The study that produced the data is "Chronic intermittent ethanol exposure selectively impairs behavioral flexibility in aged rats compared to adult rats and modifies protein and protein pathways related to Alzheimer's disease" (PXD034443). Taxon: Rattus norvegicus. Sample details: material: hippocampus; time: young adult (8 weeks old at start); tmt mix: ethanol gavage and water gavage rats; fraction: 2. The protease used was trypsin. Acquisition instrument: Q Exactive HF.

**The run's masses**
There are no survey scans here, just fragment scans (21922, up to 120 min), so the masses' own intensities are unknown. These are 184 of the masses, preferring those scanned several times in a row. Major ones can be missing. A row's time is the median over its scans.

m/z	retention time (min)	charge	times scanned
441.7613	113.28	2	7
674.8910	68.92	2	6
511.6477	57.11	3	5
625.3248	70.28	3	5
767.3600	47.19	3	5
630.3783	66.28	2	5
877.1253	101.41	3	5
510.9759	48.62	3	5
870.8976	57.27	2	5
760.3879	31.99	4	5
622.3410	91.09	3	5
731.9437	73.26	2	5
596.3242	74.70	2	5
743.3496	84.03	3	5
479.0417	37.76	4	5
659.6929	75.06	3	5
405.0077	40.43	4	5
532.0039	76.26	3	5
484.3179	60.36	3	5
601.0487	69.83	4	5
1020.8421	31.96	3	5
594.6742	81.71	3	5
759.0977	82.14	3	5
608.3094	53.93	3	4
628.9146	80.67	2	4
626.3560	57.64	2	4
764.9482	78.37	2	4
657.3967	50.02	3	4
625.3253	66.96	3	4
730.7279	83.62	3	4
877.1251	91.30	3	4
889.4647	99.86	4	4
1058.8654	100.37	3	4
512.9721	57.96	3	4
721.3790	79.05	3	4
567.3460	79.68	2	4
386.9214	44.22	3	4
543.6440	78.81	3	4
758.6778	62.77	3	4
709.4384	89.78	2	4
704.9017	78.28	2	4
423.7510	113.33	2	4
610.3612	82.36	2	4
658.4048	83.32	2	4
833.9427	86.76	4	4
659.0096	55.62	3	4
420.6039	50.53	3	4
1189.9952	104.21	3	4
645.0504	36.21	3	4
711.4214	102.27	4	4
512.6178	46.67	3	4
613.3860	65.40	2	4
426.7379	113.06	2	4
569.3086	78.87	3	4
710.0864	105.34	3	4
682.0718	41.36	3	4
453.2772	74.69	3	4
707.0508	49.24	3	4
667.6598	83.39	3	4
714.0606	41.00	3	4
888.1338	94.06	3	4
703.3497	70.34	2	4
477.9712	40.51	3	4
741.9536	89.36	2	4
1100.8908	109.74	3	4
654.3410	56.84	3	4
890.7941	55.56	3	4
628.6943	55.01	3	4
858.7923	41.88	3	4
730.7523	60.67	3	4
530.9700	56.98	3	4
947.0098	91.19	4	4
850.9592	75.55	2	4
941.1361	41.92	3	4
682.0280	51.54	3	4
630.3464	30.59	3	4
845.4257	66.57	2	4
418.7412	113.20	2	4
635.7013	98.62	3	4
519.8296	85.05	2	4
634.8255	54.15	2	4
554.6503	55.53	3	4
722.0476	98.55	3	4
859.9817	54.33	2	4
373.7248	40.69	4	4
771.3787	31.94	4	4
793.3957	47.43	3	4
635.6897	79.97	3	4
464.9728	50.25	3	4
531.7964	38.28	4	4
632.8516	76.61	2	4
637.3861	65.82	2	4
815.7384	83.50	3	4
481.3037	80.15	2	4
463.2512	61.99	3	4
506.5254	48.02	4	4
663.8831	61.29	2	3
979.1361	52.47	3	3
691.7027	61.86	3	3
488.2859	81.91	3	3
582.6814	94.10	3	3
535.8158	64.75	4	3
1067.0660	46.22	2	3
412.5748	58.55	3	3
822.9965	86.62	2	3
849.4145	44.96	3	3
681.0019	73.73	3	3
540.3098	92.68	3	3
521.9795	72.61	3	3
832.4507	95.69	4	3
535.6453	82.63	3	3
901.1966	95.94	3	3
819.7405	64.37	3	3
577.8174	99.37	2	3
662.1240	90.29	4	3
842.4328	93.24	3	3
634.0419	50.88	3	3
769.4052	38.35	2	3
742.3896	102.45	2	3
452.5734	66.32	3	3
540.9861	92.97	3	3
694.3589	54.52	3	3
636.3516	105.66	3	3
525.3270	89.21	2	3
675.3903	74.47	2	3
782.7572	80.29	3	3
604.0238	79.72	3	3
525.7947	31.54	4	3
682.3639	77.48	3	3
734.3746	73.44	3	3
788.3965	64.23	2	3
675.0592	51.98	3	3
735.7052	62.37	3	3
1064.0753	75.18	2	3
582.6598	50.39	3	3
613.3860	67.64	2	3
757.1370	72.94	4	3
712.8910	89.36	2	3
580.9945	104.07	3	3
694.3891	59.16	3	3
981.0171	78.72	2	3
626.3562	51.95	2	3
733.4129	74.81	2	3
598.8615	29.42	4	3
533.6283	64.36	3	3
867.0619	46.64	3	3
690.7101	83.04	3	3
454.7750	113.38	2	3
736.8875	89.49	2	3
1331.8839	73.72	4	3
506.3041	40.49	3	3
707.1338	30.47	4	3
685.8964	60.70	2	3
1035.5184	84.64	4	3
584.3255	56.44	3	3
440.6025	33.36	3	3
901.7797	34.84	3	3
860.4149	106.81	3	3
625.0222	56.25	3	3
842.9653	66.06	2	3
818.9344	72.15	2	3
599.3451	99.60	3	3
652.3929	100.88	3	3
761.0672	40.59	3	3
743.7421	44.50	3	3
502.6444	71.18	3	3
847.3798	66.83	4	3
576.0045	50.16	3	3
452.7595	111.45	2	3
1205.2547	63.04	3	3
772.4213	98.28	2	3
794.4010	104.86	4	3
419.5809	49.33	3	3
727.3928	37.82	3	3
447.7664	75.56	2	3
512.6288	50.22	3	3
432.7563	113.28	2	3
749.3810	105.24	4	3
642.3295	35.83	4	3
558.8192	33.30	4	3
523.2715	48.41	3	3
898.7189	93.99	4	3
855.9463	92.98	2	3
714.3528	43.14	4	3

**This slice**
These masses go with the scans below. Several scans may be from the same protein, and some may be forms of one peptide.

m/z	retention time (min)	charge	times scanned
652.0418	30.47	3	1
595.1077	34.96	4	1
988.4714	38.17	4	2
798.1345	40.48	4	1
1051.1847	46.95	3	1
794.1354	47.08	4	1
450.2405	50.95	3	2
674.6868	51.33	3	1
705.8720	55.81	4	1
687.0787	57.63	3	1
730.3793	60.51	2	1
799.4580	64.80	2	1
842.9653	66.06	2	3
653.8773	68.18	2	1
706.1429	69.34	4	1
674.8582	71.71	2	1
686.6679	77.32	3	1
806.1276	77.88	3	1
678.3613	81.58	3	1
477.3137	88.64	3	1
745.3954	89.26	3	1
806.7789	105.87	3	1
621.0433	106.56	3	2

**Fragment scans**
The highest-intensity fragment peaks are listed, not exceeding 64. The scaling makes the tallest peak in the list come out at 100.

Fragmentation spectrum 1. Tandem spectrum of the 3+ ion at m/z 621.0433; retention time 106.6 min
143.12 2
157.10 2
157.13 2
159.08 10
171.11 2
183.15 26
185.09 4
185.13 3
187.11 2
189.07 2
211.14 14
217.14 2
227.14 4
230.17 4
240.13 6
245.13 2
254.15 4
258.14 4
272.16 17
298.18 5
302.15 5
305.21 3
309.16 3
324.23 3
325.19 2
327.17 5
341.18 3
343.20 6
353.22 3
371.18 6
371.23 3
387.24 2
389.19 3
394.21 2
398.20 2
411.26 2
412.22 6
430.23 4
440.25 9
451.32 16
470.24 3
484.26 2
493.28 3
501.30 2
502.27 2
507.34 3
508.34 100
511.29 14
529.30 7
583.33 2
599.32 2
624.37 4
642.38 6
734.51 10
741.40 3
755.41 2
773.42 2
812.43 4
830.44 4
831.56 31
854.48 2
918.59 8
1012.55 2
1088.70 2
Peak labels: 451.32 is y1 +K[TMTpro]; 508.34 is y2 +G; 734.51 is y4 +IL; 831.56 is y5 +P; 918.59 is y6 +S; 1088.70 is y8 +GL; 159.08 is b2 +SA; 272.16 is b3 +L; 343.20 is b4 +A; 430.23 is b5 +S; 529.30 is b6 +V; 642.38 is b7 +I; 773.42 is b8 +M; 830.44 is b9 +G; 507.34 is y7-H2O^2; 254.15 is b3-H2O; 325.19 is b4-H2O; 412.22 is b5-H2O; 511.29 is b6-H2O; 624.37 is b7-H2O; 755.41 is b8-H2O; 812.43 is b9-H2O; 1012.55 is b11-H2O; 501.30 is a6; 143.12 is internal GL-CO; 157.10 is internal SP-CO; 157.13 is internal AL-CO; 171.11 is internal GL; 183.15 is internal PI-CO; 185.09 is internal SP; 185.13 is internal AL; 187.11 is internal SV; 189.07 is internal MG; 211.14 is internal PI; 217.14 is internal IM-CO; 240.13 is internal ASV-H2O; 245.13 is internal IM; 258.14 is internal ASV; 298.18 is internal LSP; 302.15 is internal IMG; 324.23 is internal PIL; 371.23 is internal LASV; 389.19 is internal MGLS; 411.26 is internal LSPI; 305.21 is intact tag
Likeliest peptide: SALASVIMGLSPILGK[TMTpro]
Confidence: 0.99
Source protein: Protein phosphatase 2 scaffold subunit A alpha (Ppp2r1a, A0ABK0M661)

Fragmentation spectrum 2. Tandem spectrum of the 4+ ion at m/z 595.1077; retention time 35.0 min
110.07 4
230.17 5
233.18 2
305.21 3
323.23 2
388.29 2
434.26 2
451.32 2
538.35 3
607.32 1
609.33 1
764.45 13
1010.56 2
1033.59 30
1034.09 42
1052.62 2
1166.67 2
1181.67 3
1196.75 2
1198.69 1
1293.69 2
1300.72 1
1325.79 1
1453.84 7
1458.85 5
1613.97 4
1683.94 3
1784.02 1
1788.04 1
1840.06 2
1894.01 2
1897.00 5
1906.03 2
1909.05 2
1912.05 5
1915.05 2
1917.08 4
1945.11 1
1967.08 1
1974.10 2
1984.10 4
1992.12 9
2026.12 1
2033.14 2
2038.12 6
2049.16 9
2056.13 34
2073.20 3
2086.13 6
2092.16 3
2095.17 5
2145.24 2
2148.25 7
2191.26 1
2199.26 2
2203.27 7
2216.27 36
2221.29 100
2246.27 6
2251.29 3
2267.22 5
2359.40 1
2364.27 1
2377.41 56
Peak labels: 451.32 is y1 +K[TMTpro]; 538.35 is y2 +S; 764.45 is y4 +PE; 1196.75 is y5 +K[TMTpro]; 1325.79 is y6 +E; 434.26 is b1 +[TMTpro]-E; 1052.62 is b4 +K[TMTpro]GE; 1181.67 is b5 +E; 1613.97 is b6 +K[TMTpro]; 1840.06 is b8 +PE; 2377.41 is precursor; 305.21 is intact tag
Likeliest peptide: [TMTpro]-EK[TMTpro]GEEK[TMTpro]PESK[TMTpro]
Confidence: 0.90
Source protein: Protein CASC3 (Casc3, Q8K3X0)

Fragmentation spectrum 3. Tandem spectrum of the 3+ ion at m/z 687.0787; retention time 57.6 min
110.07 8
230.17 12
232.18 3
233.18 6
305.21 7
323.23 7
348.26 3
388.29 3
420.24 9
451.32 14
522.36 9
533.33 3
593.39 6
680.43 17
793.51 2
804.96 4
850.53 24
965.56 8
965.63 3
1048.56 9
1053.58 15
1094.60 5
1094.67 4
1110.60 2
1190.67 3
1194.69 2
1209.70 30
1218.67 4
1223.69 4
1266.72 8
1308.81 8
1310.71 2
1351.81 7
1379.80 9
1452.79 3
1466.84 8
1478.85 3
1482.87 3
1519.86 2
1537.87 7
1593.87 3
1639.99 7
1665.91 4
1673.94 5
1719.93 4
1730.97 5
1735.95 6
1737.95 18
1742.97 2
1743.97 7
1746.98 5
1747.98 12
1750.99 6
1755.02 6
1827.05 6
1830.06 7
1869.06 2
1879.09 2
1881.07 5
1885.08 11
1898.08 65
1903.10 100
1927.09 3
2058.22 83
Peak labels: 451.32 is y1 +K[TMTpro]; 522.36 is y2 +A; 593.39 is y3 +A; 680.43 is y4 +S; 793.51 is y5 +I; 850.53 is y6 +G; 965.56 is y7 +D; 1094.60 is y8 +E; 1639.99 is y10 +LK[TMTpro]; 420.24 is b1 +[TMTpro]-N[Deamidated]; 533.33 is b2 +L; 965.63 is b3 +K[TMTpro]; 1094.67 is b4 +E; 1209.70 is b5 +D; 1266.72 is b6 +G; 1379.80 is b7 +I; 1466.84 is b8 +S; 1537.87 is b9 +A; 804.96 is b10^2 +A; 1519.86 is b9-H2O; 1351.81 is a7; 305.21 is intact tag
Likeliest peptide: [TMTpro]-N[Deamidated]LK[TMTpro]EDGISAAK[TMTpro]
Confidence: 0.99
Source protein: Guanine nucleotide-binding protein G(o) subunit alpha (Gnao1, P59215)

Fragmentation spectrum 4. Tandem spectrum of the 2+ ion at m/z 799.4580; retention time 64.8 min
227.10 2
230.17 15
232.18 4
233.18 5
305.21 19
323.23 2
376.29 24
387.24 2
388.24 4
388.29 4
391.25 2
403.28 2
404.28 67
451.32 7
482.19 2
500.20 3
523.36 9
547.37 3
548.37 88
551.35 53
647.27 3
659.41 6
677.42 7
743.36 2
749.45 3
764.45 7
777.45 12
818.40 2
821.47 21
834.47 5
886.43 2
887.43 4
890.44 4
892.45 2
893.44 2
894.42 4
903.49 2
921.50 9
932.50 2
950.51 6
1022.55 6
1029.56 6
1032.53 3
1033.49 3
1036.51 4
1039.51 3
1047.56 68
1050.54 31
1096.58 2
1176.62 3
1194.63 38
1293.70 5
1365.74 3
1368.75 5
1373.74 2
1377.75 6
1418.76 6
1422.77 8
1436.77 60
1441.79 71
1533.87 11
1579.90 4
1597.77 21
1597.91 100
Peak labels: 451.32 is y1 +K[TMTpro]; 548.37 is y2 +P; 677.42 is y3 +E; 764.45 is y4 +S; 821.47 is y5 +G; 950.51 is y6 +E; 1047.56 is y7 +P; 1194.63 is y8 +F; 404.28 is b1 +[TMTpro]-V; 551.35 is b2 +F; 777.45 is b4 +PE; 834.47 is b5 +G; 921.50 is b6 +S; 1050.54 is b7 +E; 659.41 is y3-H2O; 932.50 is y6-H2O; 1029.56 is y7-H2O; 1176.62 is y8-H2O; 903.49 is b6-H2O; 1032.53 is b7-H2O; 376.29 is a1; 523.36 is a2; 749.45 is a4; 1022.55 is a7; 1597.91 is precursor; 227.10 is internal PE; 500.20 is internal PEGSE; 305.21 is intact tag
Likeliest peptide: [TMTpro]-VFPEGSEPK[TMTpro]
Confidence: 0.99
Source protein: Ubiquitin thioesterase OTUB1 (Otub1, B2RYG6)

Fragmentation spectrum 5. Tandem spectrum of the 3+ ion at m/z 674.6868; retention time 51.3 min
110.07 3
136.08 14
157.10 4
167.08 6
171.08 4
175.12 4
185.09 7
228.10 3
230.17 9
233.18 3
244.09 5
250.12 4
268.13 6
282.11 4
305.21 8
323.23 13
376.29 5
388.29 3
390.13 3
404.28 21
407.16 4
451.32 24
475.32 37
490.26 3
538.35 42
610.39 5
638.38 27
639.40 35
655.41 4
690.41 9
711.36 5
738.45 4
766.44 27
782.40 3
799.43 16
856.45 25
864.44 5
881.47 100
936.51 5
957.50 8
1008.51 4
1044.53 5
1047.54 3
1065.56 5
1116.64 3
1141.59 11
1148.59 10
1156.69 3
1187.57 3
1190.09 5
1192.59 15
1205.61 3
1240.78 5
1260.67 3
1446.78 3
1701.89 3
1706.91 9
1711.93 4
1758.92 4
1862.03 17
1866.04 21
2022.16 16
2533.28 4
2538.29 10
Peak labels: 451.32 is y1 +K[TMTpro]; 538.35 is y2 +S; 639.40 is y3 +T; 799.43 is y4 +C[Carbamidomethyl]; 856.45 is y5 +G; 957.50 is y6 +T; 1044.53 is y7 +S; 1141.59 is y8 +P; 404.28 is b1 +[TMTpro]-V; 475.32 is b2 +A; 638.38 is b3 +Y; 766.44 is b4 +Q; 881.47 is b5 +D; 1065.56 is b7 +PS; 782.40 is y4-NH3; 864.44 is b5-NH3; 1047.54 is b7-H2O; 1148.59 is b8-H2O; 1205.61 is b9-H2O; 376.29 is a1; 610.39 is a3; 738.45 is a4; 157.10 is internal PS-CO; 167.08 is internal PS-H2O; 185.09 is internal PS; 244.09 is internal QD; 407.16 is internal YQD; 136.08 is imm(Y); 305.21 is intact tag
Likeliest peptide: [TMTpro]-VAYQDPSTGC[Carbamidomethyl]TSK[TMTpro]
Confidence: 0.99
Source protein: Ras and Rab interactor 1 (Rin1, P97680)

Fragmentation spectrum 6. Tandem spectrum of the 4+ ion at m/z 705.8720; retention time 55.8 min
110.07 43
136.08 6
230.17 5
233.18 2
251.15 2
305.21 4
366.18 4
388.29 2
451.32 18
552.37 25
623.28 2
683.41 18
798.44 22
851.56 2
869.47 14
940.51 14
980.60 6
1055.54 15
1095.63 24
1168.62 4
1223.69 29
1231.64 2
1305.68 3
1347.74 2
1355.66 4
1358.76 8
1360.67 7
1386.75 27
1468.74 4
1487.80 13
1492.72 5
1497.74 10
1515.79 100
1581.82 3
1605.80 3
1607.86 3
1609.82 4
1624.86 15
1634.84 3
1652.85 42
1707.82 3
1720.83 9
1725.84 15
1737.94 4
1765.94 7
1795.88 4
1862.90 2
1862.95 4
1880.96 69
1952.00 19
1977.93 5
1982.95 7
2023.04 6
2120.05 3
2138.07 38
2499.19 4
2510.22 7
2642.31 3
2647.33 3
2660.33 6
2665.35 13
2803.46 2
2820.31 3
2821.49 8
Peak labels: 451.32 is y1 +K[TMTpro]; 552.37 is y2 +T; 683.41 is y3 +M; 798.44 is y4 +D; 869.47 is y5 +A; 940.51 is y6 +A; 1055.54 is y7 +D; 1168.62 is y8 +L; 1305.68 is y9 +H; 1725.84 is y12 +QYE; 851.56 is b2 +[TMTpro]-NK[TMTpro]; 980.60 is b3 +E; 1095.63 is b4 +D; 1223.69 is b5 +Q; 1386.75 is b6 +Y; 1515.79 is b7 +E; 1652.85 is b8 +H; 1765.94 is b9 +L; 1880.96 is b10 +D; 1952.00 is b11 +A; 2023.04 is b12 +A; 2138.07 is b13 +D; 1707.82 is y12-H2O; 1634.84 is b8-H2O; 1862.95 is b10-H2O; 2120.05 is b13-H2O; 1358.76 is a6; 1487.80 is a7; 1624.86 is a8; 1737.94 is a9; 251.15 is internal HL; 366.18 is internal HLD; 110.07 is imm(H); 136.08 is imm(Y); 305.21 is intact tag
Likeliest peptide: [TMTpro]-NK[TMTpro]EDQYEHLDAADMTK[TMTpro]
Confidence: 0.99
Source protein: Heat shock 70 kDa protein 4 (Hspa4, O88600)

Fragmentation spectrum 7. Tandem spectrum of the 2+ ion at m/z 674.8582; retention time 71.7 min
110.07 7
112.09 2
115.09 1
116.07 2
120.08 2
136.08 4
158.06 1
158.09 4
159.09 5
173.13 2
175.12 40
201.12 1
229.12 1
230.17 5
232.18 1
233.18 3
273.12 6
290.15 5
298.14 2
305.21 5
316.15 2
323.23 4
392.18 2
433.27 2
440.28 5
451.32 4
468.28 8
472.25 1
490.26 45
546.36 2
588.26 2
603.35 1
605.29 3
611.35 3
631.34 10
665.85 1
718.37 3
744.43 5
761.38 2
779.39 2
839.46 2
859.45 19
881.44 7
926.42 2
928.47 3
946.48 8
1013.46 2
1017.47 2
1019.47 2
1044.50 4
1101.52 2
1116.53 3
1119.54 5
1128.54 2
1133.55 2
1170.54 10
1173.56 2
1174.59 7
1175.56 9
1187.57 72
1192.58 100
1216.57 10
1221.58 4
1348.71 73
Peak labels: 175.12 is y1 +R; 290.15 is y2 +D; 490.26 is y4 +SL; 605.29 is y5 +D; 718.37 is y6 +L; 881.44 is y7 +Y; 468.28 is b1 +[TMTpro]-Y; 631.34 is b2 +Y; 744.43 is b3 +L; 859.45 is b4 +D; 946.48 is b5 +S; 1174.59 is b7 +LD; 158.09 is y1-NH3; 273.12 is y2-NH3; 472.25 is y4-H2O; 588.26 is y5-NH3; 928.47 is b5-H2O; 440.28 is a1; 603.35 is a2; 665.85 is precursor-H2O^2; 1348.71 is precursor; 298.14 is internal LDS-H2O; 316.15 is internal LDS; 392.18 is internal YLD; 112.09 is imm(R-NH3); 136.08 is imm(Y); 305.21 is intact tag
Likeliest peptide: [TMTpro]-YYLDSLDR
Confidence: 0.99
Source protein: Guanine nucleotide-binding protein G(o) subunit alpha (Gnao1, P59215)

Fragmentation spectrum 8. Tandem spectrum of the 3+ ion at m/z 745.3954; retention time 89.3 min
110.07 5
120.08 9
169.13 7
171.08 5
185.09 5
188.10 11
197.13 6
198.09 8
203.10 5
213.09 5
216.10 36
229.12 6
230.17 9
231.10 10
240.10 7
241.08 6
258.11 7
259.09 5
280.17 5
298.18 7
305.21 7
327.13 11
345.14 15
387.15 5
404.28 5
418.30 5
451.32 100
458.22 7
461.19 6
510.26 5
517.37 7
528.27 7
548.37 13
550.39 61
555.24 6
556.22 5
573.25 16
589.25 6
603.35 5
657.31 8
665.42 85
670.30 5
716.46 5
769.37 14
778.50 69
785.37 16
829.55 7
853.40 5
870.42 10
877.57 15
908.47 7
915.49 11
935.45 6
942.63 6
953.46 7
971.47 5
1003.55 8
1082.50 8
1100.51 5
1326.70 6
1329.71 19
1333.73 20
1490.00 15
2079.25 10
Peak labels: 451.32 is y1 +K[TMTpro]; 550.39 is y2 +V; 665.42 is y3 +D; 778.50 is y4 +L; 877.57 is y5 +V; 216.10 is b2 +NT; 345.14 is b3 +E; 458.22 is b4 +L; 573.25 is b5 +D; 670.30 is b6 +P; 769.37 is b7 +V; 870.42 is b8 +T; 971.47 is b9 +T; 1100.51 is b10 +E; 198.09 is b2-H2O; 327.13 is b3-H2O; 555.24 is b5-H2O; 556.22 is b5-NH3; 853.40 is b8-NH3; 953.46 is b9-H2O; 1082.50 is b10-H2O; 188.10 is a2; 169.13 is internal PV-CO; 185.09 is internal DP-CO; 197.13 is internal PV; 203.10 is internal TT; 213.09 is internal DP; 229.12 is internal LD; 231.10 is internal TE; 240.10 is internal EQ-H2O; 241.08 is internal EE-H2O; 258.11 is internal EQ; 259.09 is internal EE; 280.17 is internal PVT-H2O; 298.18 is internal PVT; 387.15 is internal EEQ; 461.19 is internal TTEE; 528.27 is internal PVTTE; 657.31 is internal PVTTEE; 305.21 is intact tag
Likeliest peptide: NTELDPVTTEEQVLDVK[TMTpro]
Confidence: 0.99
Source protein: Mitofusin-2 (Mfn2, Q8R500)

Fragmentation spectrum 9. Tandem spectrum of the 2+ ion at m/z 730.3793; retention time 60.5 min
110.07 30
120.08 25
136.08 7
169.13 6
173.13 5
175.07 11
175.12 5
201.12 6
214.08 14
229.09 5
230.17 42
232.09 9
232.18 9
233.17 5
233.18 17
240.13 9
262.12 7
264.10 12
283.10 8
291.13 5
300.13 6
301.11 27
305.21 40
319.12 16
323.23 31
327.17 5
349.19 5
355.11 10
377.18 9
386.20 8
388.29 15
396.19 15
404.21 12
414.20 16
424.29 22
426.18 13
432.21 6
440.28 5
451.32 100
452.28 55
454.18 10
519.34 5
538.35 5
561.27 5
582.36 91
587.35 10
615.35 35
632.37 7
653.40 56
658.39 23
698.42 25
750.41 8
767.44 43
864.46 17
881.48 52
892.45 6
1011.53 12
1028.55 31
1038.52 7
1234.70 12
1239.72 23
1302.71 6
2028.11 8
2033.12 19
Peak labels: 451.32 is y1 +K[TMTpro]; 582.36 is y2 +M; 653.40 is y3 +A; 767.44 is y4 +N; 881.48 is y5 +N; 1028.55 is y6 +F; 175.07 is b2 +SS; 232.09 is b3 +G; 319.12 is b4 +S; 432.21 is b5 +L; 750.41 is y4-NH3; 864.46 is y5-NH3; 1011.53 is y6-NH3; 214.08 is b3-H2O; 301.11 is b4-H2O; 414.20 is b5-H2O; 561.27 is b6-H2O; 291.13 is a4; 404.21 is a5; 173.13 is internal SL-CO; 201.12 is internal SL; 229.09 is internal NN; 262.12 is internal FN; 300.13 is internal NNA; 120.08 is imm(F); 305.21 is intact tag
Likeliest peptide: SSGSLFNNAMK[TMTpro]
Confidence: 0.99
Source protein: Murinoglobulin-1 (Mug1, Q03626) (or a close relative)

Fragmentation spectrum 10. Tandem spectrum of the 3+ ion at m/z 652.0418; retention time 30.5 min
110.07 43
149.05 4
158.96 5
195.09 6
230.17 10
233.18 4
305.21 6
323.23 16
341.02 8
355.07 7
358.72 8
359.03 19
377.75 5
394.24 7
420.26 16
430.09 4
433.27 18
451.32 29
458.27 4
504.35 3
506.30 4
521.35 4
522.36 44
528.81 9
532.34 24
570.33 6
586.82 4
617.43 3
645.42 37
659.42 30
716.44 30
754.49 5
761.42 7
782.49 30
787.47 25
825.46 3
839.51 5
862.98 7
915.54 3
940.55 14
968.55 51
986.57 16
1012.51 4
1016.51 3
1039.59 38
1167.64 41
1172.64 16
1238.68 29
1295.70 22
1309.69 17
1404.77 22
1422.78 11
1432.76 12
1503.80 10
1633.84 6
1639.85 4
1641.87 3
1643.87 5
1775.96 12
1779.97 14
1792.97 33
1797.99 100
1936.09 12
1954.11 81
Peak labels: 451.32 is y1 +K[TMTpro]; 522.36 is y2 +A; 659.42 is y3 +H; 716.44 is y4 +G; 358.72 is y4^2; 787.47 is y5 +A; 394.24 is y5^2; 915.54 is y6 +Q; 458.27 is y6^2; 986.57 is y7 +A; 1172.64 is y9 +GE; 586.82 is y9^2; 1309.69 is y10 +H; 1422.78 is y11 +L; 761.42 is y12^2 +V; 433.27 is b1 +[TMTpro]-Q; 532.34 is b2 +V; 645.42 is b3 +L; 782.49 is b4 +H; 839.51 is b5 +G; 420.26 is b5^2; 968.55 is b6 +E; 1039.59 is b7 +A; 1167.64 is b8 +Q; 1238.68 is b9 +A; 1295.70 is b10 +G; 1432.76 is b11 +H; 1503.80 is b12 +A; 1404.77 is y11-H2O; 504.35 is a2; 617.43 is a3; 754.49 is a4; 940.55 is a6; 1954.11 is precursor; 195.09 is internal HG; 110.07 is imm(H); 305.21 is intact tag
Likeliest peptide: [TMTpro]-QVLHGEAQAGHAK[TMTpro]
Confidence: 0.99
Source protein: Adenylyltransferase and sulfurtransferase MOCS3 (Mocs3, A0ABK0L1R3)

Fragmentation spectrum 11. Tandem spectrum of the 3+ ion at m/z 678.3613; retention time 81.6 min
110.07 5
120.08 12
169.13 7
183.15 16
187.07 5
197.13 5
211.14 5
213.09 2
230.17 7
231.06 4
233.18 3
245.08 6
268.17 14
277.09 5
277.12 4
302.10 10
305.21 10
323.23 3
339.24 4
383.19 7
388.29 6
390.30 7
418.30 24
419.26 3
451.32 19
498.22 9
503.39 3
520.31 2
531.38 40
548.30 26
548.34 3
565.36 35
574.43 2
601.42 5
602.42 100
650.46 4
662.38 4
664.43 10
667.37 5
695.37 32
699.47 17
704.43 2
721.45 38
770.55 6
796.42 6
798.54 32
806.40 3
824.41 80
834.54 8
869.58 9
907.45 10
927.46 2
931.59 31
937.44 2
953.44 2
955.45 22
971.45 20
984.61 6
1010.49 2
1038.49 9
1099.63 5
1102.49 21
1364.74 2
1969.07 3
Peak labels: 451.32 is y1 +K[TMTpro]; 565.36 is y2 +N; 664.43 is y3 +V; 721.45 is y4 +G; 834.54 is y5 +L; 931.59 is y6 +P; 419.26 is b2 +[TMTpro]-GG; 548.30 is b3 +E; 695.37 is b4 +F; 824.41 is b5 +E; 955.45 is b6 +M; 1102.49 is b7 +M[Oxidation]; 548.34 is y2-NH3; 704.43 is y4-NH3; 806.40 is b5-H2O; 937.44 is b6-H2O; 1038.49 is b7-CH4SO; 520.31 is a3; 667.37 is a4; 796.42 is a5; 927.46 is a6; 183.15 is internal PL-CO; 187.07 is internal GE; 211.14 is internal PL; 268.17 is internal PLG; 277.12 is internal EF; 120.08 is imm(F); 305.21 is intact tag
Likeliest peptide: [TMTpro]-GGEFEMM[Oxidation]PLGVNK[TMTpro]
Confidence: 0.55
Not ruled out: [TMTpro]-GGEFEM[Oxidation]MPLGVNK[TMTpro], 0.40
The site of the modification is ambiguous.
Source protein: Murinoglobulin-1 (Mug1, Q03626)

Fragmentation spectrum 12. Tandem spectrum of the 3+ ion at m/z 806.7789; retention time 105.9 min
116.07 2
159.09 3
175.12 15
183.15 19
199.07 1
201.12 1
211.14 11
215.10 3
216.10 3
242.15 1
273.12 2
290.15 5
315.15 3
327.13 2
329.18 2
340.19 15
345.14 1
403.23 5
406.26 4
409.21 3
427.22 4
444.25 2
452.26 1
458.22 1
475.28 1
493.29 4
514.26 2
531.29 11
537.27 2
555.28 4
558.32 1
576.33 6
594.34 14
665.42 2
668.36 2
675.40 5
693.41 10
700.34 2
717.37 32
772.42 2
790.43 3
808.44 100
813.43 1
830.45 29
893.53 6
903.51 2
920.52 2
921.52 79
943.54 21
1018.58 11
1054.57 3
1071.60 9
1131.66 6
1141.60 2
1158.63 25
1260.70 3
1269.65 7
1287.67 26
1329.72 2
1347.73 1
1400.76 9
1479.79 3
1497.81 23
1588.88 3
Peak labels: 175.12 is y1 +R; 290.15 is y2 +D; 403.23 is y3 +L; 531.29 is y4 +Q; 717.37 is y5 +W; 830.45 is y6 +L; 943.54 is y7 +L; 1071.60 is y8 +Q; 1158.63 is y9 +S; 1287.67 is y10 +E; 1400.76 is y11 +I; 1497.81 is y12 +P; 406.26 is b1 +[TMTpro]-T; 493.29 is b2 +S; 594.34 is b3 +T; 693.41 is b4 +V; 808.44 is b5 +D; 921.52 is b6 +L; 1018.58 is b7 +P; 1131.66 is b8 +I; 1260.70 is b9 +E; 1347.73 is b10 +S; 1588.88 is b12 +QL; 273.12 is y2-NH3; 514.26 is y4-NH3; 700.34 is y5-NH3; 813.43 is y6-NH3; 1054.57 is y8-NH3; 1141.60 is y9-NH3; 1269.65 is y10-H2O; 1479.79 is y12-H2O; 475.28 is b2-H2O; 576.33 is b3-H2O; 675.40 is b4-H2O; 790.43 is b5-H2O; 903.51 is b6-H2O; 1329.72 is b10-H2O; 665.42 is a4; 893.53 is a6; 183.15 is internal LP-CO; 201.12 is internal TV; 211.14 is internal LP; 215.10 is internal VD; 216.10 is internal SQ; 242.15 is internal QL; 315.15 is internal WQ; 327.13 is internal ESQ-H2O; 329.18 is internal SQL; 340.19 is internal PIE; 345.14 is internal ESQ; 427.22 is internal PIES; 458.22 is internal IESQ; 555.28 is internal PIESQ; 668.36 is internal PIESQL; 159.09 is imm(W)
Likeliest peptide: [TMTpro]-TSTVDLPIESQLLWQLDR
Confidence: 0.99
Source protein: Heat shock 70 kDa protein 4 (Hspa4, O88600)

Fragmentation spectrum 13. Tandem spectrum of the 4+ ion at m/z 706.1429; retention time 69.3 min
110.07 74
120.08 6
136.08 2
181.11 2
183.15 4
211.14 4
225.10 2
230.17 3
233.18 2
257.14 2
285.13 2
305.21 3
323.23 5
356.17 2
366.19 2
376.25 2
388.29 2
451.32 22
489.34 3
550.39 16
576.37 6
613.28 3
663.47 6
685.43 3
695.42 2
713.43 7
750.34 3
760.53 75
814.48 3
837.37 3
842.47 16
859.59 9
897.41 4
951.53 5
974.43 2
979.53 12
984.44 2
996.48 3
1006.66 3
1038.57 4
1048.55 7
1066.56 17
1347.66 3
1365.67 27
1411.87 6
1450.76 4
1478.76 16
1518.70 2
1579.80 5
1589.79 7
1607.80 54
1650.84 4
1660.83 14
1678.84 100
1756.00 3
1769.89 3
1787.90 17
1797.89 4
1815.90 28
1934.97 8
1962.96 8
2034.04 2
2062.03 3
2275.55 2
Peak labels: 451.32 is y1 +K[TMTpro]; 550.39 is y2 +V; 663.47 is y3 +L; 760.53 is y4 +P; 859.59 is y5 +V; 1006.66 is y6 +F; 1756.00 is y13; 376.25 is b1 +[TMTpro]-A; 489.34 is b2 +I; 576.37 is b3 +S; 713.43 is b4 +H; 842.47 is b5 +E; 979.53 is b6 +H; 1066.56 is b7 +S; 1365.67 is b10 +PSD; 1478.76 is b11 +L; 1607.80 is b12 +E; 1678.84 is b13 +A; 1815.90 is b14 +H; 1962.96 is b15 +F; 2062.03 is b16 +V; 695.42 is b4-H2O; 1048.55 is b7-H2O; 1347.66 is b10-H2O; 1589.79 is b12-H2O; 1660.83 is b13-H2O; 1797.89 is b14-H2O; 685.43 is a4; 814.48 is a5; 951.53 is a6; 1038.57 is a7; 1450.76 is a11; 1579.80 is a12; 1650.84 is a13; 1787.90 is a14; 1934.97 is a15; 2034.04 is a16; 183.15 is internal PL-CO; 211.14 is internal PL; 225.10 is internal SH; 257.14 is internal HF-CO; 285.13 is internal HF; 356.17 is internal AHF; 613.28 is internal PSDLEA; 110.07 is imm(H); 120.08 is imm(F); 305.21 is intact tag
Likeliest peptide: [TMTpro]-AISHEHSPSDLEAHFVPLVK[TMTpro]
Confidence: 0.99
Source protein: Protein phosphatase 2 scaffold subunit A alpha (Ppp2r1a, A0ABK0M661)

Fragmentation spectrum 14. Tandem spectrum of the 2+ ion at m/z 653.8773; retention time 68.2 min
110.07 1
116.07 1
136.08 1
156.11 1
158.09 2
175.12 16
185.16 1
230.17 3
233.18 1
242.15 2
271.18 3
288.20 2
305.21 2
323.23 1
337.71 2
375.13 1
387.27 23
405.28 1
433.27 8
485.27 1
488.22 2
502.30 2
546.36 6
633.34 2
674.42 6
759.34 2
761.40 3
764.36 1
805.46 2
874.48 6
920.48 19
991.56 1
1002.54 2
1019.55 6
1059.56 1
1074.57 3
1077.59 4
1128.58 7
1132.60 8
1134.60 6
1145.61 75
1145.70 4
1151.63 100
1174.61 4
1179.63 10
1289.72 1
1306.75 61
Peak labels: 175.12 is y1 +R; 288.20 is y2 +I; 387.27 is y3 +V; 502.30 is y4 +D; 633.34 is y5 +M; 761.40 is y6 +Q; 874.48 is y7 +L; 433.27 is b1 +[TMTpro]-Q; 546.36 is b2 +L; 674.42 is b3 +Q; 805.46 is b4 +M; 920.48 is b5 +D; 1019.55 is b6 +V; 158.09 is y1-NH3; 271.18 is y2-NH3; 485.27 is y4-NH3; 405.28 is a1; 991.56 is a6; 1306.75 is precursor; 375.13 is internal QMD; 488.22 is internal LQMD; 305.21 is intact tag
Likeliest peptide: [TMTpro]-QLQMDVIR
Confidence: 0.99
Source protein: Twinfilin-1 (Twf1, Q5RJR2)

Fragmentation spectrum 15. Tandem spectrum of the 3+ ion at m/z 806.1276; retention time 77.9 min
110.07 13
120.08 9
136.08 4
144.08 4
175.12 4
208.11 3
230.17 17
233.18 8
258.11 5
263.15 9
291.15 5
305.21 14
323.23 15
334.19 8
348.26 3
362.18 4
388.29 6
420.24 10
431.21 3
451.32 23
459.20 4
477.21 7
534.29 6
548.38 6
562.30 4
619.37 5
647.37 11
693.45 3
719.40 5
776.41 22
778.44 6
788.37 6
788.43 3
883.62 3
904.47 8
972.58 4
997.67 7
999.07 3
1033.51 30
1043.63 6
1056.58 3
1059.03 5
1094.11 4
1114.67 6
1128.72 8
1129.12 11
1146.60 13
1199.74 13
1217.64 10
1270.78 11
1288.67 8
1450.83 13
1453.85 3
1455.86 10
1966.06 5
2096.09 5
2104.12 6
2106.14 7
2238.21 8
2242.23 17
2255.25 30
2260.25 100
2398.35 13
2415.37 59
Peak labels: 451.32 is y1 +K[TMTpro]; 883.62 is y2 +K[TMTpro]; 997.67 is y3 +N; 1199.74 is y5 +AM; 1270.78 is y6 +A; 999.07 is y12^2; 420.24 is b1 +[TMTpro]-D; 534.29 is b2 +N; 647.37 is b3 +L; 776.41 is b4 +E; 904.47 is b5 +Q; 1033.51 is b6 +E; 1146.60 is b7 +I; 1217.64 is b8 +A; 1288.67 is b9 +A; 1966.06 is b12 +MNK[TMTpro]; 619.37 is a3; 305.21 is intact tag
Likeliest peptide: [TMTpro]-DNLEQEIAAMNK[TMTpro]K[TMTpro]
Confidence: 0.99
Source protein: Mitofusin-2 (Mfn2, Q8R500)

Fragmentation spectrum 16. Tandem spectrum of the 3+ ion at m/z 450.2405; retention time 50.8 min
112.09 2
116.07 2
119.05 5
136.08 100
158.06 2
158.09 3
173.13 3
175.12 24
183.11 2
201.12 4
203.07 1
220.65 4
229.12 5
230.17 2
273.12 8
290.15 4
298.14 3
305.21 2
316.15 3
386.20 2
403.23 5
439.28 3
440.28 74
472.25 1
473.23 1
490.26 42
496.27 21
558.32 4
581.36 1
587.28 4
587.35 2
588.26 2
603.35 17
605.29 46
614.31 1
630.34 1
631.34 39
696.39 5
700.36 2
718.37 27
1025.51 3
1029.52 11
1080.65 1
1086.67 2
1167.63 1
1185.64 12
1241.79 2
The same neutral mass as scan 7, at another charge, but 21 min earlier. Recurring here: scan 7's b2, y1, y2, y4, y5 and y6.
Peak labels: 175.12 is y1 +R; 290.15 is y2 +D; 403.23 is y3 +L; 490.26 is y4 +S; 605.29 is y5 +D; 718.37 is y6 +L; 631.34 is b2 +[TMTpro]-YY; 158.09 is y1-NH3; 273.12 is y2-NH3; 386.20 is y3-NH3; 472.25 is y4-H2O; 473.23 is y4-NH3; 587.28 is y5-H2O; 588.26 is y5-NH3; 700.36 is y6-H2O; 440.28 is a1; 603.35 is a2; 173.13 is internal SL-CO; 183.11 is internal SL-H2O; 201.12 is internal SL; 203.07 is internal DS; 229.12 is internal LD; 298.14 is internal LDS-H2O; 316.15 is internal LDS; 112.09 is imm(R-NH3); 136.08 is imm(Y); 305.21 is intact tag
Likeliest peptide: [TMTpro]-YYLDSLDR
Confidence: 0.99
Source protein: Guanine nucleotide-binding protein G(o) subunit alpha (Gnao1, P59215)

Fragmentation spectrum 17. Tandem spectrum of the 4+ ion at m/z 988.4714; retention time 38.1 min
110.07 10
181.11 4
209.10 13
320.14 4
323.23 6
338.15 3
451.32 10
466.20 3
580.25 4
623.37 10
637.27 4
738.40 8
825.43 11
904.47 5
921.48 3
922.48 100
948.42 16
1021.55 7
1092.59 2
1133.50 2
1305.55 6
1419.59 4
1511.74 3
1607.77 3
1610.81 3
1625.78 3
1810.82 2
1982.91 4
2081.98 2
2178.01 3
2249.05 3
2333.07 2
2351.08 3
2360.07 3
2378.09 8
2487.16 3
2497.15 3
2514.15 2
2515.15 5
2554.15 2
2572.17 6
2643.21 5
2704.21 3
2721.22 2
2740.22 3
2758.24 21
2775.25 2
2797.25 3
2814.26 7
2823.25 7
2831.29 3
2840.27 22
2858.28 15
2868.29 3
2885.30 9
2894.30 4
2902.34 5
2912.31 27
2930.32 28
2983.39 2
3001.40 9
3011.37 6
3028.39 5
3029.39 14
Peak labels: 451.32 is y1 +K[TMTpro]; 623.37 is y3 +GD; 738.40 is y4 +D; 825.43 is y5 +S; 922.48 is y6 +P; 1021.55 is y7 +V; 1092.59 is y8 +A; 2814.26 is y26; 2178.01 is b19; 2249.05 is b20 +A; 2378.09 is b21 +E; 2515.15 is b22 +H; 2572.17 is b23 +G; 2643.21 is b24 +A; 2758.24 is b25 +D; 2930.32 is b27 +TA; 3029.39 is b28 +V; 904.47 is y6-H2O; 2797.25 is y26-NH3; 2360.07 is b21-H2O; 2497.15 is b22-H2O; 2554.15 is b23-H2O; 2740.22 is b25-H2O; 2912.31 is b27-H2O; 3011.37 is b28-H2O; 2487.16 is a22; 2902.34 is a27; 3001.40 is a28; 320.14 is internal AEH-H2O; 338.15 is internal AEH; 110.07 is imm(H)
Likeliest peptide: [TMTpro]-HAEQNGPVDGQGDNPGTQAAEHGADTAVPSDGDK[TMTpro]
Confidence: 0.90
Source protein: Heat shock 70 kDa protein 4 (Hspa4, O88600)

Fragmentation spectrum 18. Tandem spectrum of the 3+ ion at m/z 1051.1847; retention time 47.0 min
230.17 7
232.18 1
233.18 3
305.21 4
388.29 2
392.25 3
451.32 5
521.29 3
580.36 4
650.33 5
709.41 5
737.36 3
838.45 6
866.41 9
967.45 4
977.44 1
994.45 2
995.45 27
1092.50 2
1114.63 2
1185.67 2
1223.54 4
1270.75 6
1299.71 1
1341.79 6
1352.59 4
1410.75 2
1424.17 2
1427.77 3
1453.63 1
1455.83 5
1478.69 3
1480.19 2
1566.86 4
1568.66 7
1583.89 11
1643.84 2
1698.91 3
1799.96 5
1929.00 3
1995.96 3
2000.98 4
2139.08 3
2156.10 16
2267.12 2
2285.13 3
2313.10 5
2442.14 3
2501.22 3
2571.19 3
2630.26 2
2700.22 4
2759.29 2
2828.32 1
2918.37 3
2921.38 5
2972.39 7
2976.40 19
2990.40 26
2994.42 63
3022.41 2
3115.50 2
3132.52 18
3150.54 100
Peak labels: 451.32 is y1 +K[TMTpro]; 580.36 is y2 +E; 709.41 is y3 +E; 838.45 is y4 +E; 1270.75 is y5 +K[TMTpro]; 1341.79 is y6 +A; 1455.83 is y7 +N; 1583.89 is y8 +Q; 1698.91 is y9 +D; 1799.96 is y10 +T; 1929.00 is y11 +E; 392.25 is b1 +[TMTpro]-S; 521.29 is b2 +E; 650.33 is b3 +E; 737.36 is b4 +S; 866.41 is b5 +E; 995.45 is b6 +E; 1092.50 is b7 +P; 1223.54 is b8 +M; 1352.59 is b9 +E; 1453.63 is b10 +T; 1568.66 is b11 +D; 1566.86 is y8-NH3; 2139.08 is y13-H2O; 977.44 is b6-H2O; 967.45 is a6; 305.21 is intact tag
Likeliest peptide: [TMTpro]-SEESEEPMETDQNAK[TMTpro]EEEK[TMTpro]
Confidence: 0.99
Source protein: Heat shock 70 kDa protein 4 (Hspa4, O88600)

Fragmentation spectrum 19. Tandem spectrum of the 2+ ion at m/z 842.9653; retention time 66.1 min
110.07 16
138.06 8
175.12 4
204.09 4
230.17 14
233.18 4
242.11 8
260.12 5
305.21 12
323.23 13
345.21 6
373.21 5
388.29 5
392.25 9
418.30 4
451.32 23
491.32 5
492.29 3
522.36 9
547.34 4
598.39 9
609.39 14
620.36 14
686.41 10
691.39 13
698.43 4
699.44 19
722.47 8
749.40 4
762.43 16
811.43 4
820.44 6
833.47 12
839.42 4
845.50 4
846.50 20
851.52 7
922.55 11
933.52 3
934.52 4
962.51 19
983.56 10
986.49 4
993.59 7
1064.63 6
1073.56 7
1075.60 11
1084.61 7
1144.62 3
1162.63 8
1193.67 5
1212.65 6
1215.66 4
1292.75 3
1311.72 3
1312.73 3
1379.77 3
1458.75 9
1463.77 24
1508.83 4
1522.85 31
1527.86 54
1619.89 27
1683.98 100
Peak labels: 451.32 is y1 +K[TMTpro]; 598.39 is y2 +F; 699.44 is y3 +T; 846.50 is y4 +F; 983.56 is y5 +H; 1084.61 is y6 +T; 1312.73 is y8 +VE; 260.12 is b3 +TTG; 373.21 is b4 +I; 839.42 is b8; 986.49 is b9 +F; 242.11 is b3-H2O; 345.21 is a4; 811.43 is a8; 110.07 is imm(H); 305.21 is intact tag
Likeliest peptide: TTGIVETHFTFK[TMTpro]
Confidence: 0.99
Source protein: Guanine nucleotide-binding protein G(o) subunit alpha (Gnao1, P59215) (or a close relative)

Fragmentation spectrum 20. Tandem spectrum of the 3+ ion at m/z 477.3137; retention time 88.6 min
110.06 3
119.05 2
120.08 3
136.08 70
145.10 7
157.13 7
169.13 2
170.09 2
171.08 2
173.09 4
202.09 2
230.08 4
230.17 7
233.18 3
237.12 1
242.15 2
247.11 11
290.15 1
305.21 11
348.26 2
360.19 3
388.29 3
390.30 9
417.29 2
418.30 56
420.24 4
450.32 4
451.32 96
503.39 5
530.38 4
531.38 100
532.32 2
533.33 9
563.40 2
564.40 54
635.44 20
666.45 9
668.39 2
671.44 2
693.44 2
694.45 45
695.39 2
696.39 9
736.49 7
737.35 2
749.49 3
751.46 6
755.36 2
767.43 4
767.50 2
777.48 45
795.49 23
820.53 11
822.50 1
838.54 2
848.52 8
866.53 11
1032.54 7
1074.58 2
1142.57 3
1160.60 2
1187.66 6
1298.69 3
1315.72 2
Peak labels: 451.32 is y1 +K[TMTpro]; 564.40 is y2 +L; 635.44 is y3 +A; 736.49 is y4 +T; 418.30 is b1 +[TMTpro]-L; 531.38 is b2 +L; 694.45 is b3 +Y; 795.49 is b4 +T; 866.53 is b5 +A; 777.48 is b4-H2O; 848.52 is b5-H2O; 390.30 is a1; 503.39 is a2; 666.45 is a3; 767.50 is a4; 838.54 is a5; 145.10 is internal TA-CO; 173.09 is internal TA; 136.08 is imm(Y); 305.21 is intact tag
Likeliest peptide: [TMTpro]-LLYTALK[TMTpro]
Confidence: 0.99
Source protein: Ras and Rab interactor 1 (Rin1, P97680)

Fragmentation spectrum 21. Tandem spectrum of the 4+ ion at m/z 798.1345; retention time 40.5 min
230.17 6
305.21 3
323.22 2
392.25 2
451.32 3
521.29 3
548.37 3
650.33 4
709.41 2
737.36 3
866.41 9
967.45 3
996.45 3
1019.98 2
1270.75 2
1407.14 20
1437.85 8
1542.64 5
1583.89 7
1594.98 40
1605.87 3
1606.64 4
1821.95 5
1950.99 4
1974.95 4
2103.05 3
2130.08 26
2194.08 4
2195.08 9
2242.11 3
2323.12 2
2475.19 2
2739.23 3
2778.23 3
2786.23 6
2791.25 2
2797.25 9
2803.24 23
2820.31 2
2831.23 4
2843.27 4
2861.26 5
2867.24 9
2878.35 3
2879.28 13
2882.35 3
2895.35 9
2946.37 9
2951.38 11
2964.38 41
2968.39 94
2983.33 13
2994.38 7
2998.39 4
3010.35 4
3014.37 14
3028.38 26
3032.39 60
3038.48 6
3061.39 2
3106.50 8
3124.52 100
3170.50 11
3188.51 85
Peak labels: 451.32 is y1 +K[TMTpro]; 709.41 is y3 +EE; 1270.75 is y5 +K[TMTpro]E; 1583.89 is y8 +QNA; 1950.99 is y11 +E[Cation:Na]TD; 2195.08 is y13 +PM[Oxidation]; 392.25 is b1 +[TMTpro]-S; 521.29 is b2 +E; 650.33 is b3 +E; 737.36 is b4 +S; 866.41 is b5 +E; 1606.64 is b11; 1542.64 is b11-CH4SO; 305.21 is intact tag
Likeliest peptide: [TMTpro]-SEESEEPM[Oxidation]ETDQNAK[TMTpro]EEEK[TMTpro], carrying a sodium ion in place of a proton (+21.982 Da) at an undetermined site
Confidence: 0.35
Source protein: Heat shock 70 kDa protein 4 (Hspa4, O88600), if the peptide is right

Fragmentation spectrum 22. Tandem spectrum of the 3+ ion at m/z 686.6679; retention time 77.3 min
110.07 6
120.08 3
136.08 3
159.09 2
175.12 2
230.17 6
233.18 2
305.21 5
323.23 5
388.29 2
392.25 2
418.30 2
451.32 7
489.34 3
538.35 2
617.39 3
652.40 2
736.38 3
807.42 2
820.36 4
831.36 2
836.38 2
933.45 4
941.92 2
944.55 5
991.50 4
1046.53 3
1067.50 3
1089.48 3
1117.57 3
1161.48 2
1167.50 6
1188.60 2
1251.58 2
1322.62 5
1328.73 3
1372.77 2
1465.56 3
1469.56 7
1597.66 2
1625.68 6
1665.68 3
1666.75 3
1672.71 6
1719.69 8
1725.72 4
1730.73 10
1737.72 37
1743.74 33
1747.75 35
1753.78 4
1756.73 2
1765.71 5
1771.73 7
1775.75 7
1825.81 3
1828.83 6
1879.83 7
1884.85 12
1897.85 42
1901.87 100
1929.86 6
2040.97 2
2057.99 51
Peak labels: 451.32 is y1 +K[TMTpro]; 538.35 is y2 +S; 652.40 is y3 +N; 1251.58 is y7; 1322.62 is y8 +A; 1666.75 is y11 +TNE; 392.25 is b1 +[TMTpro]-S; 736.38 is b4 +TNE; 807.42 is b5 +A; 1089.48 is b7 +ME[Cation:Na]; 2057.99 is precursor; 159.09 is imm(W); 305.21 is intact tag
Likeliest peptide: [TMTpro]-STNEAMEWMNSK[TMTpro] + a sodium ion in place of a proton (+21.982 Da) (site open)
Confidence: 0.40
Source protein: Heat shock 70 kDa protein 4 (Hspa4, O88600), if the peptide is right

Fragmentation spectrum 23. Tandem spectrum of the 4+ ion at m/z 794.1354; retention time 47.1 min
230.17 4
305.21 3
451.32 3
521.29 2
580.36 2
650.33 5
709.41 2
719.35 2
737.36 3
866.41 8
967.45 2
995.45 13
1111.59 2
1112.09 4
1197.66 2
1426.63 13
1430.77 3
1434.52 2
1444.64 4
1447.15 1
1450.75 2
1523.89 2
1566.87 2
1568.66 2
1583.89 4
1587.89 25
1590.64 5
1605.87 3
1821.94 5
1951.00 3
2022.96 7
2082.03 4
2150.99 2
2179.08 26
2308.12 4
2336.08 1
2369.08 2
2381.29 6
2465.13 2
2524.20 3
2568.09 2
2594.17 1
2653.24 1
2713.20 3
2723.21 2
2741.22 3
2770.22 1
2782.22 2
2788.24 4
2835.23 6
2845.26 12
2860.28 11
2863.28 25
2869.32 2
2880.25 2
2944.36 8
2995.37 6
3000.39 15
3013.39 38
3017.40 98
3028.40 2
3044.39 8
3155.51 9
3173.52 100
Against scan 18, this peptide measures about 21.98 Da heavier. Recurring here: that scan's b3, b4, b5, b6, y1, y2, y3 and y8. Shifted by that mass: scan 18's b11 to 1590.64, y11 to 1951.00.
Peak labels: 451.32 is y1 +K[TMTpro]; 580.36 is y2 +E; 709.41 is y3 +E; 1583.89 is y8; 1951.00 is y11 +E[Cation:Na]TD; 2082.03 is y12 +M; 2179.08 is y13 +P; 2308.12 is y14 +E; 2524.20 is y16 +SE; 2653.24 is y17 +E; 521.29 is b2 +[TMTpro]-SE; 650.33 is b3 +E; 737.36 is b4 +S; 866.41 is b5 +E; 995.45 is b6 +E; 1590.64 is b11; 2336.08 is b15; 2465.13 is b16 +E; 2594.17 is b17 +E; 2723.21 is b18 +E; 1566.87 is y8-NH3; 719.35 is b4-H2O; 967.45 is a6; 3173.52 is precursor; 305.21 is intact tag
Likeliest peptide: [TMTpro]-SEESEEPMETDQNAK[TMTpro]EEEK[TMTpro], carrying a sodium ion in place of a proton (+21.982 Da) at an undetermined site
Confidence: 0.90
Source protein: Heat shock 70 kDa protein 4 (Hspa4, O88600)

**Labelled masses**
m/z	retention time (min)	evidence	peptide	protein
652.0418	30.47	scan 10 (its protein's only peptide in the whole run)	[TMTpro]-QVLHGEAQAGHAK[TMTpro]	Mocs3 (rests on one peptide)
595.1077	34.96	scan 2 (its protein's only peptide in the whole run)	[TMTpro]-EK[TMTpro]GEEK[TMTpro]PESK[TMTpro]	Casc3 (rests on one peptide)
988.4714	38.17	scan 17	[TMTpro]-HAEQNGPVDGQGDNPGTQAAEHGADTAVPSDGDK[TMTpro]	Hspa4
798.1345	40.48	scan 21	[TMTpro]-SEESEEPM[Oxidation]ETDQNAK[TMTpro]EEEK[TMTpro] with a sodium ion in place of a proton (+21.982 Da); the site is not settled (only a guess)	Hspa4, if the peptide is right
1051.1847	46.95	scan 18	[TMTpro]-SEESEEPMETDQNAK[TMTpro]EEEK[TMTpro]	Hspa4
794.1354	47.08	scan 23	[TMTpro]-SEESEEPMETDQNAK[TMTpro]EEEK[TMTpro] plus a sodium ion in place of a proton (+21.982 Da), site not determined	Hspa4
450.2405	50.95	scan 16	[TMTpro]-YYLDSLDR	Gnao1
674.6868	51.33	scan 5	[TMTpro]-VAYQDPSTGC[Carbamidomethyl]TSK[TMTpro]	Rin1
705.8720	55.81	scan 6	[TMTpro]-NK[TMTpro]EDQYEHLDAADMTK[TMTpro]	Hspa4
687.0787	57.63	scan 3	[TMTpro]-N[Deamidated]LK[TMTpro]EDGISAAK[TMTpro]	Gnao1
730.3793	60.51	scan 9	SSGSLFNNAMK[TMTpro]	Mug1 (or a close relative)
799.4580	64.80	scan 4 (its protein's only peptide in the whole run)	[TMTpro]-VFPEGSEPK[TMTpro]	Otub1 (rests on one peptide)
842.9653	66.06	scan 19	TTGIVETHFTFK[TMTpro]	Gnao1 (or a close relative)
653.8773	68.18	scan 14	[TMTpro]-QLQMDVIR	Twf1
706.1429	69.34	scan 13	[TMTpro]-AISHEHSPSDLEAHFVPLVK[TMTpro]	Ppp2r1a
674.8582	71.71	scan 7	[TMTpro]-YYLDSLDR	Gnao1
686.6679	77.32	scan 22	[TMTpro]-STNEAMEWMNSK[TMTpro] and a sodium ion in place of a proton (+21.982 Da), position not fixed by the fragments (only a guess)	Hspa4, if the peptide is right
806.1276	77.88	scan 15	[TMTpro]-DNLEQEIAAMNK[TMTpro]K[TMTpro]	Mfn2
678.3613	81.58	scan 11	[TMTpro]-GGEFEMM[Oxidation]PLGVNK[TMTpro] (site uncertain)	Mug1
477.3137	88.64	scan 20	[TMTpro]-LLYTALK[TMTpro]	Rin1
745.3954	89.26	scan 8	NTELDPVTTEEQVLDVK[TMTpro]	Mfn2
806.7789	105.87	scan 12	[TMTpro]-TSTVDLPIESQLLWQLDR	Hspa4
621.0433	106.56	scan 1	SALASVIMGLSPILGK[TMTpro]	Ppp2r1a

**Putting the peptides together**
- Scans 1 and 13: 2 peptides of Protein phosphatase 2 scaffold subunit A alpha (Ppp2r1a, A0ABK0M661). These scans cover residues 114-133 and 343-358 of its 593 residues.
- Scans 3, 7, 16 and 19: 3 peptides of Guanine nucleotide-binding protein G(o) subunit alpha (Gnao1, P59215). These scans cover residues 22-32, 155-162 and 182-193 of its 354 residues. 1 of the peptides could also come from a close relative.
- Scans 5 and 20: 2 peptides of Ras and Rab interactor 1 (Rin1, P97680). These scans cover residues 521-527 and 630-642 of its 774 residues.
- Scans 6, 12, 17, 18 and 23: 4 peptides of Heat shock 70 kDa protein 4 (Hspa4, O88600). These scans cover residues 503-521, 574-591, 718-733 and 799-832 of its 840 residues. Scans 21 and 22 may belong here too.
- Scans 8 and 15: 2 peptides of Mitofusin-2 (Mfn2, Q8R500). These scans cover residues 63-79 and 708-720 of its 757 residues.
- Scans 9 and 11: 2 peptides of Murinoglobulin-1 (Mug1, Q03626). These scans cover residues 710-722 and 1095-1105 of its 1487 residues. 1 of the peptides could also come from a close relative.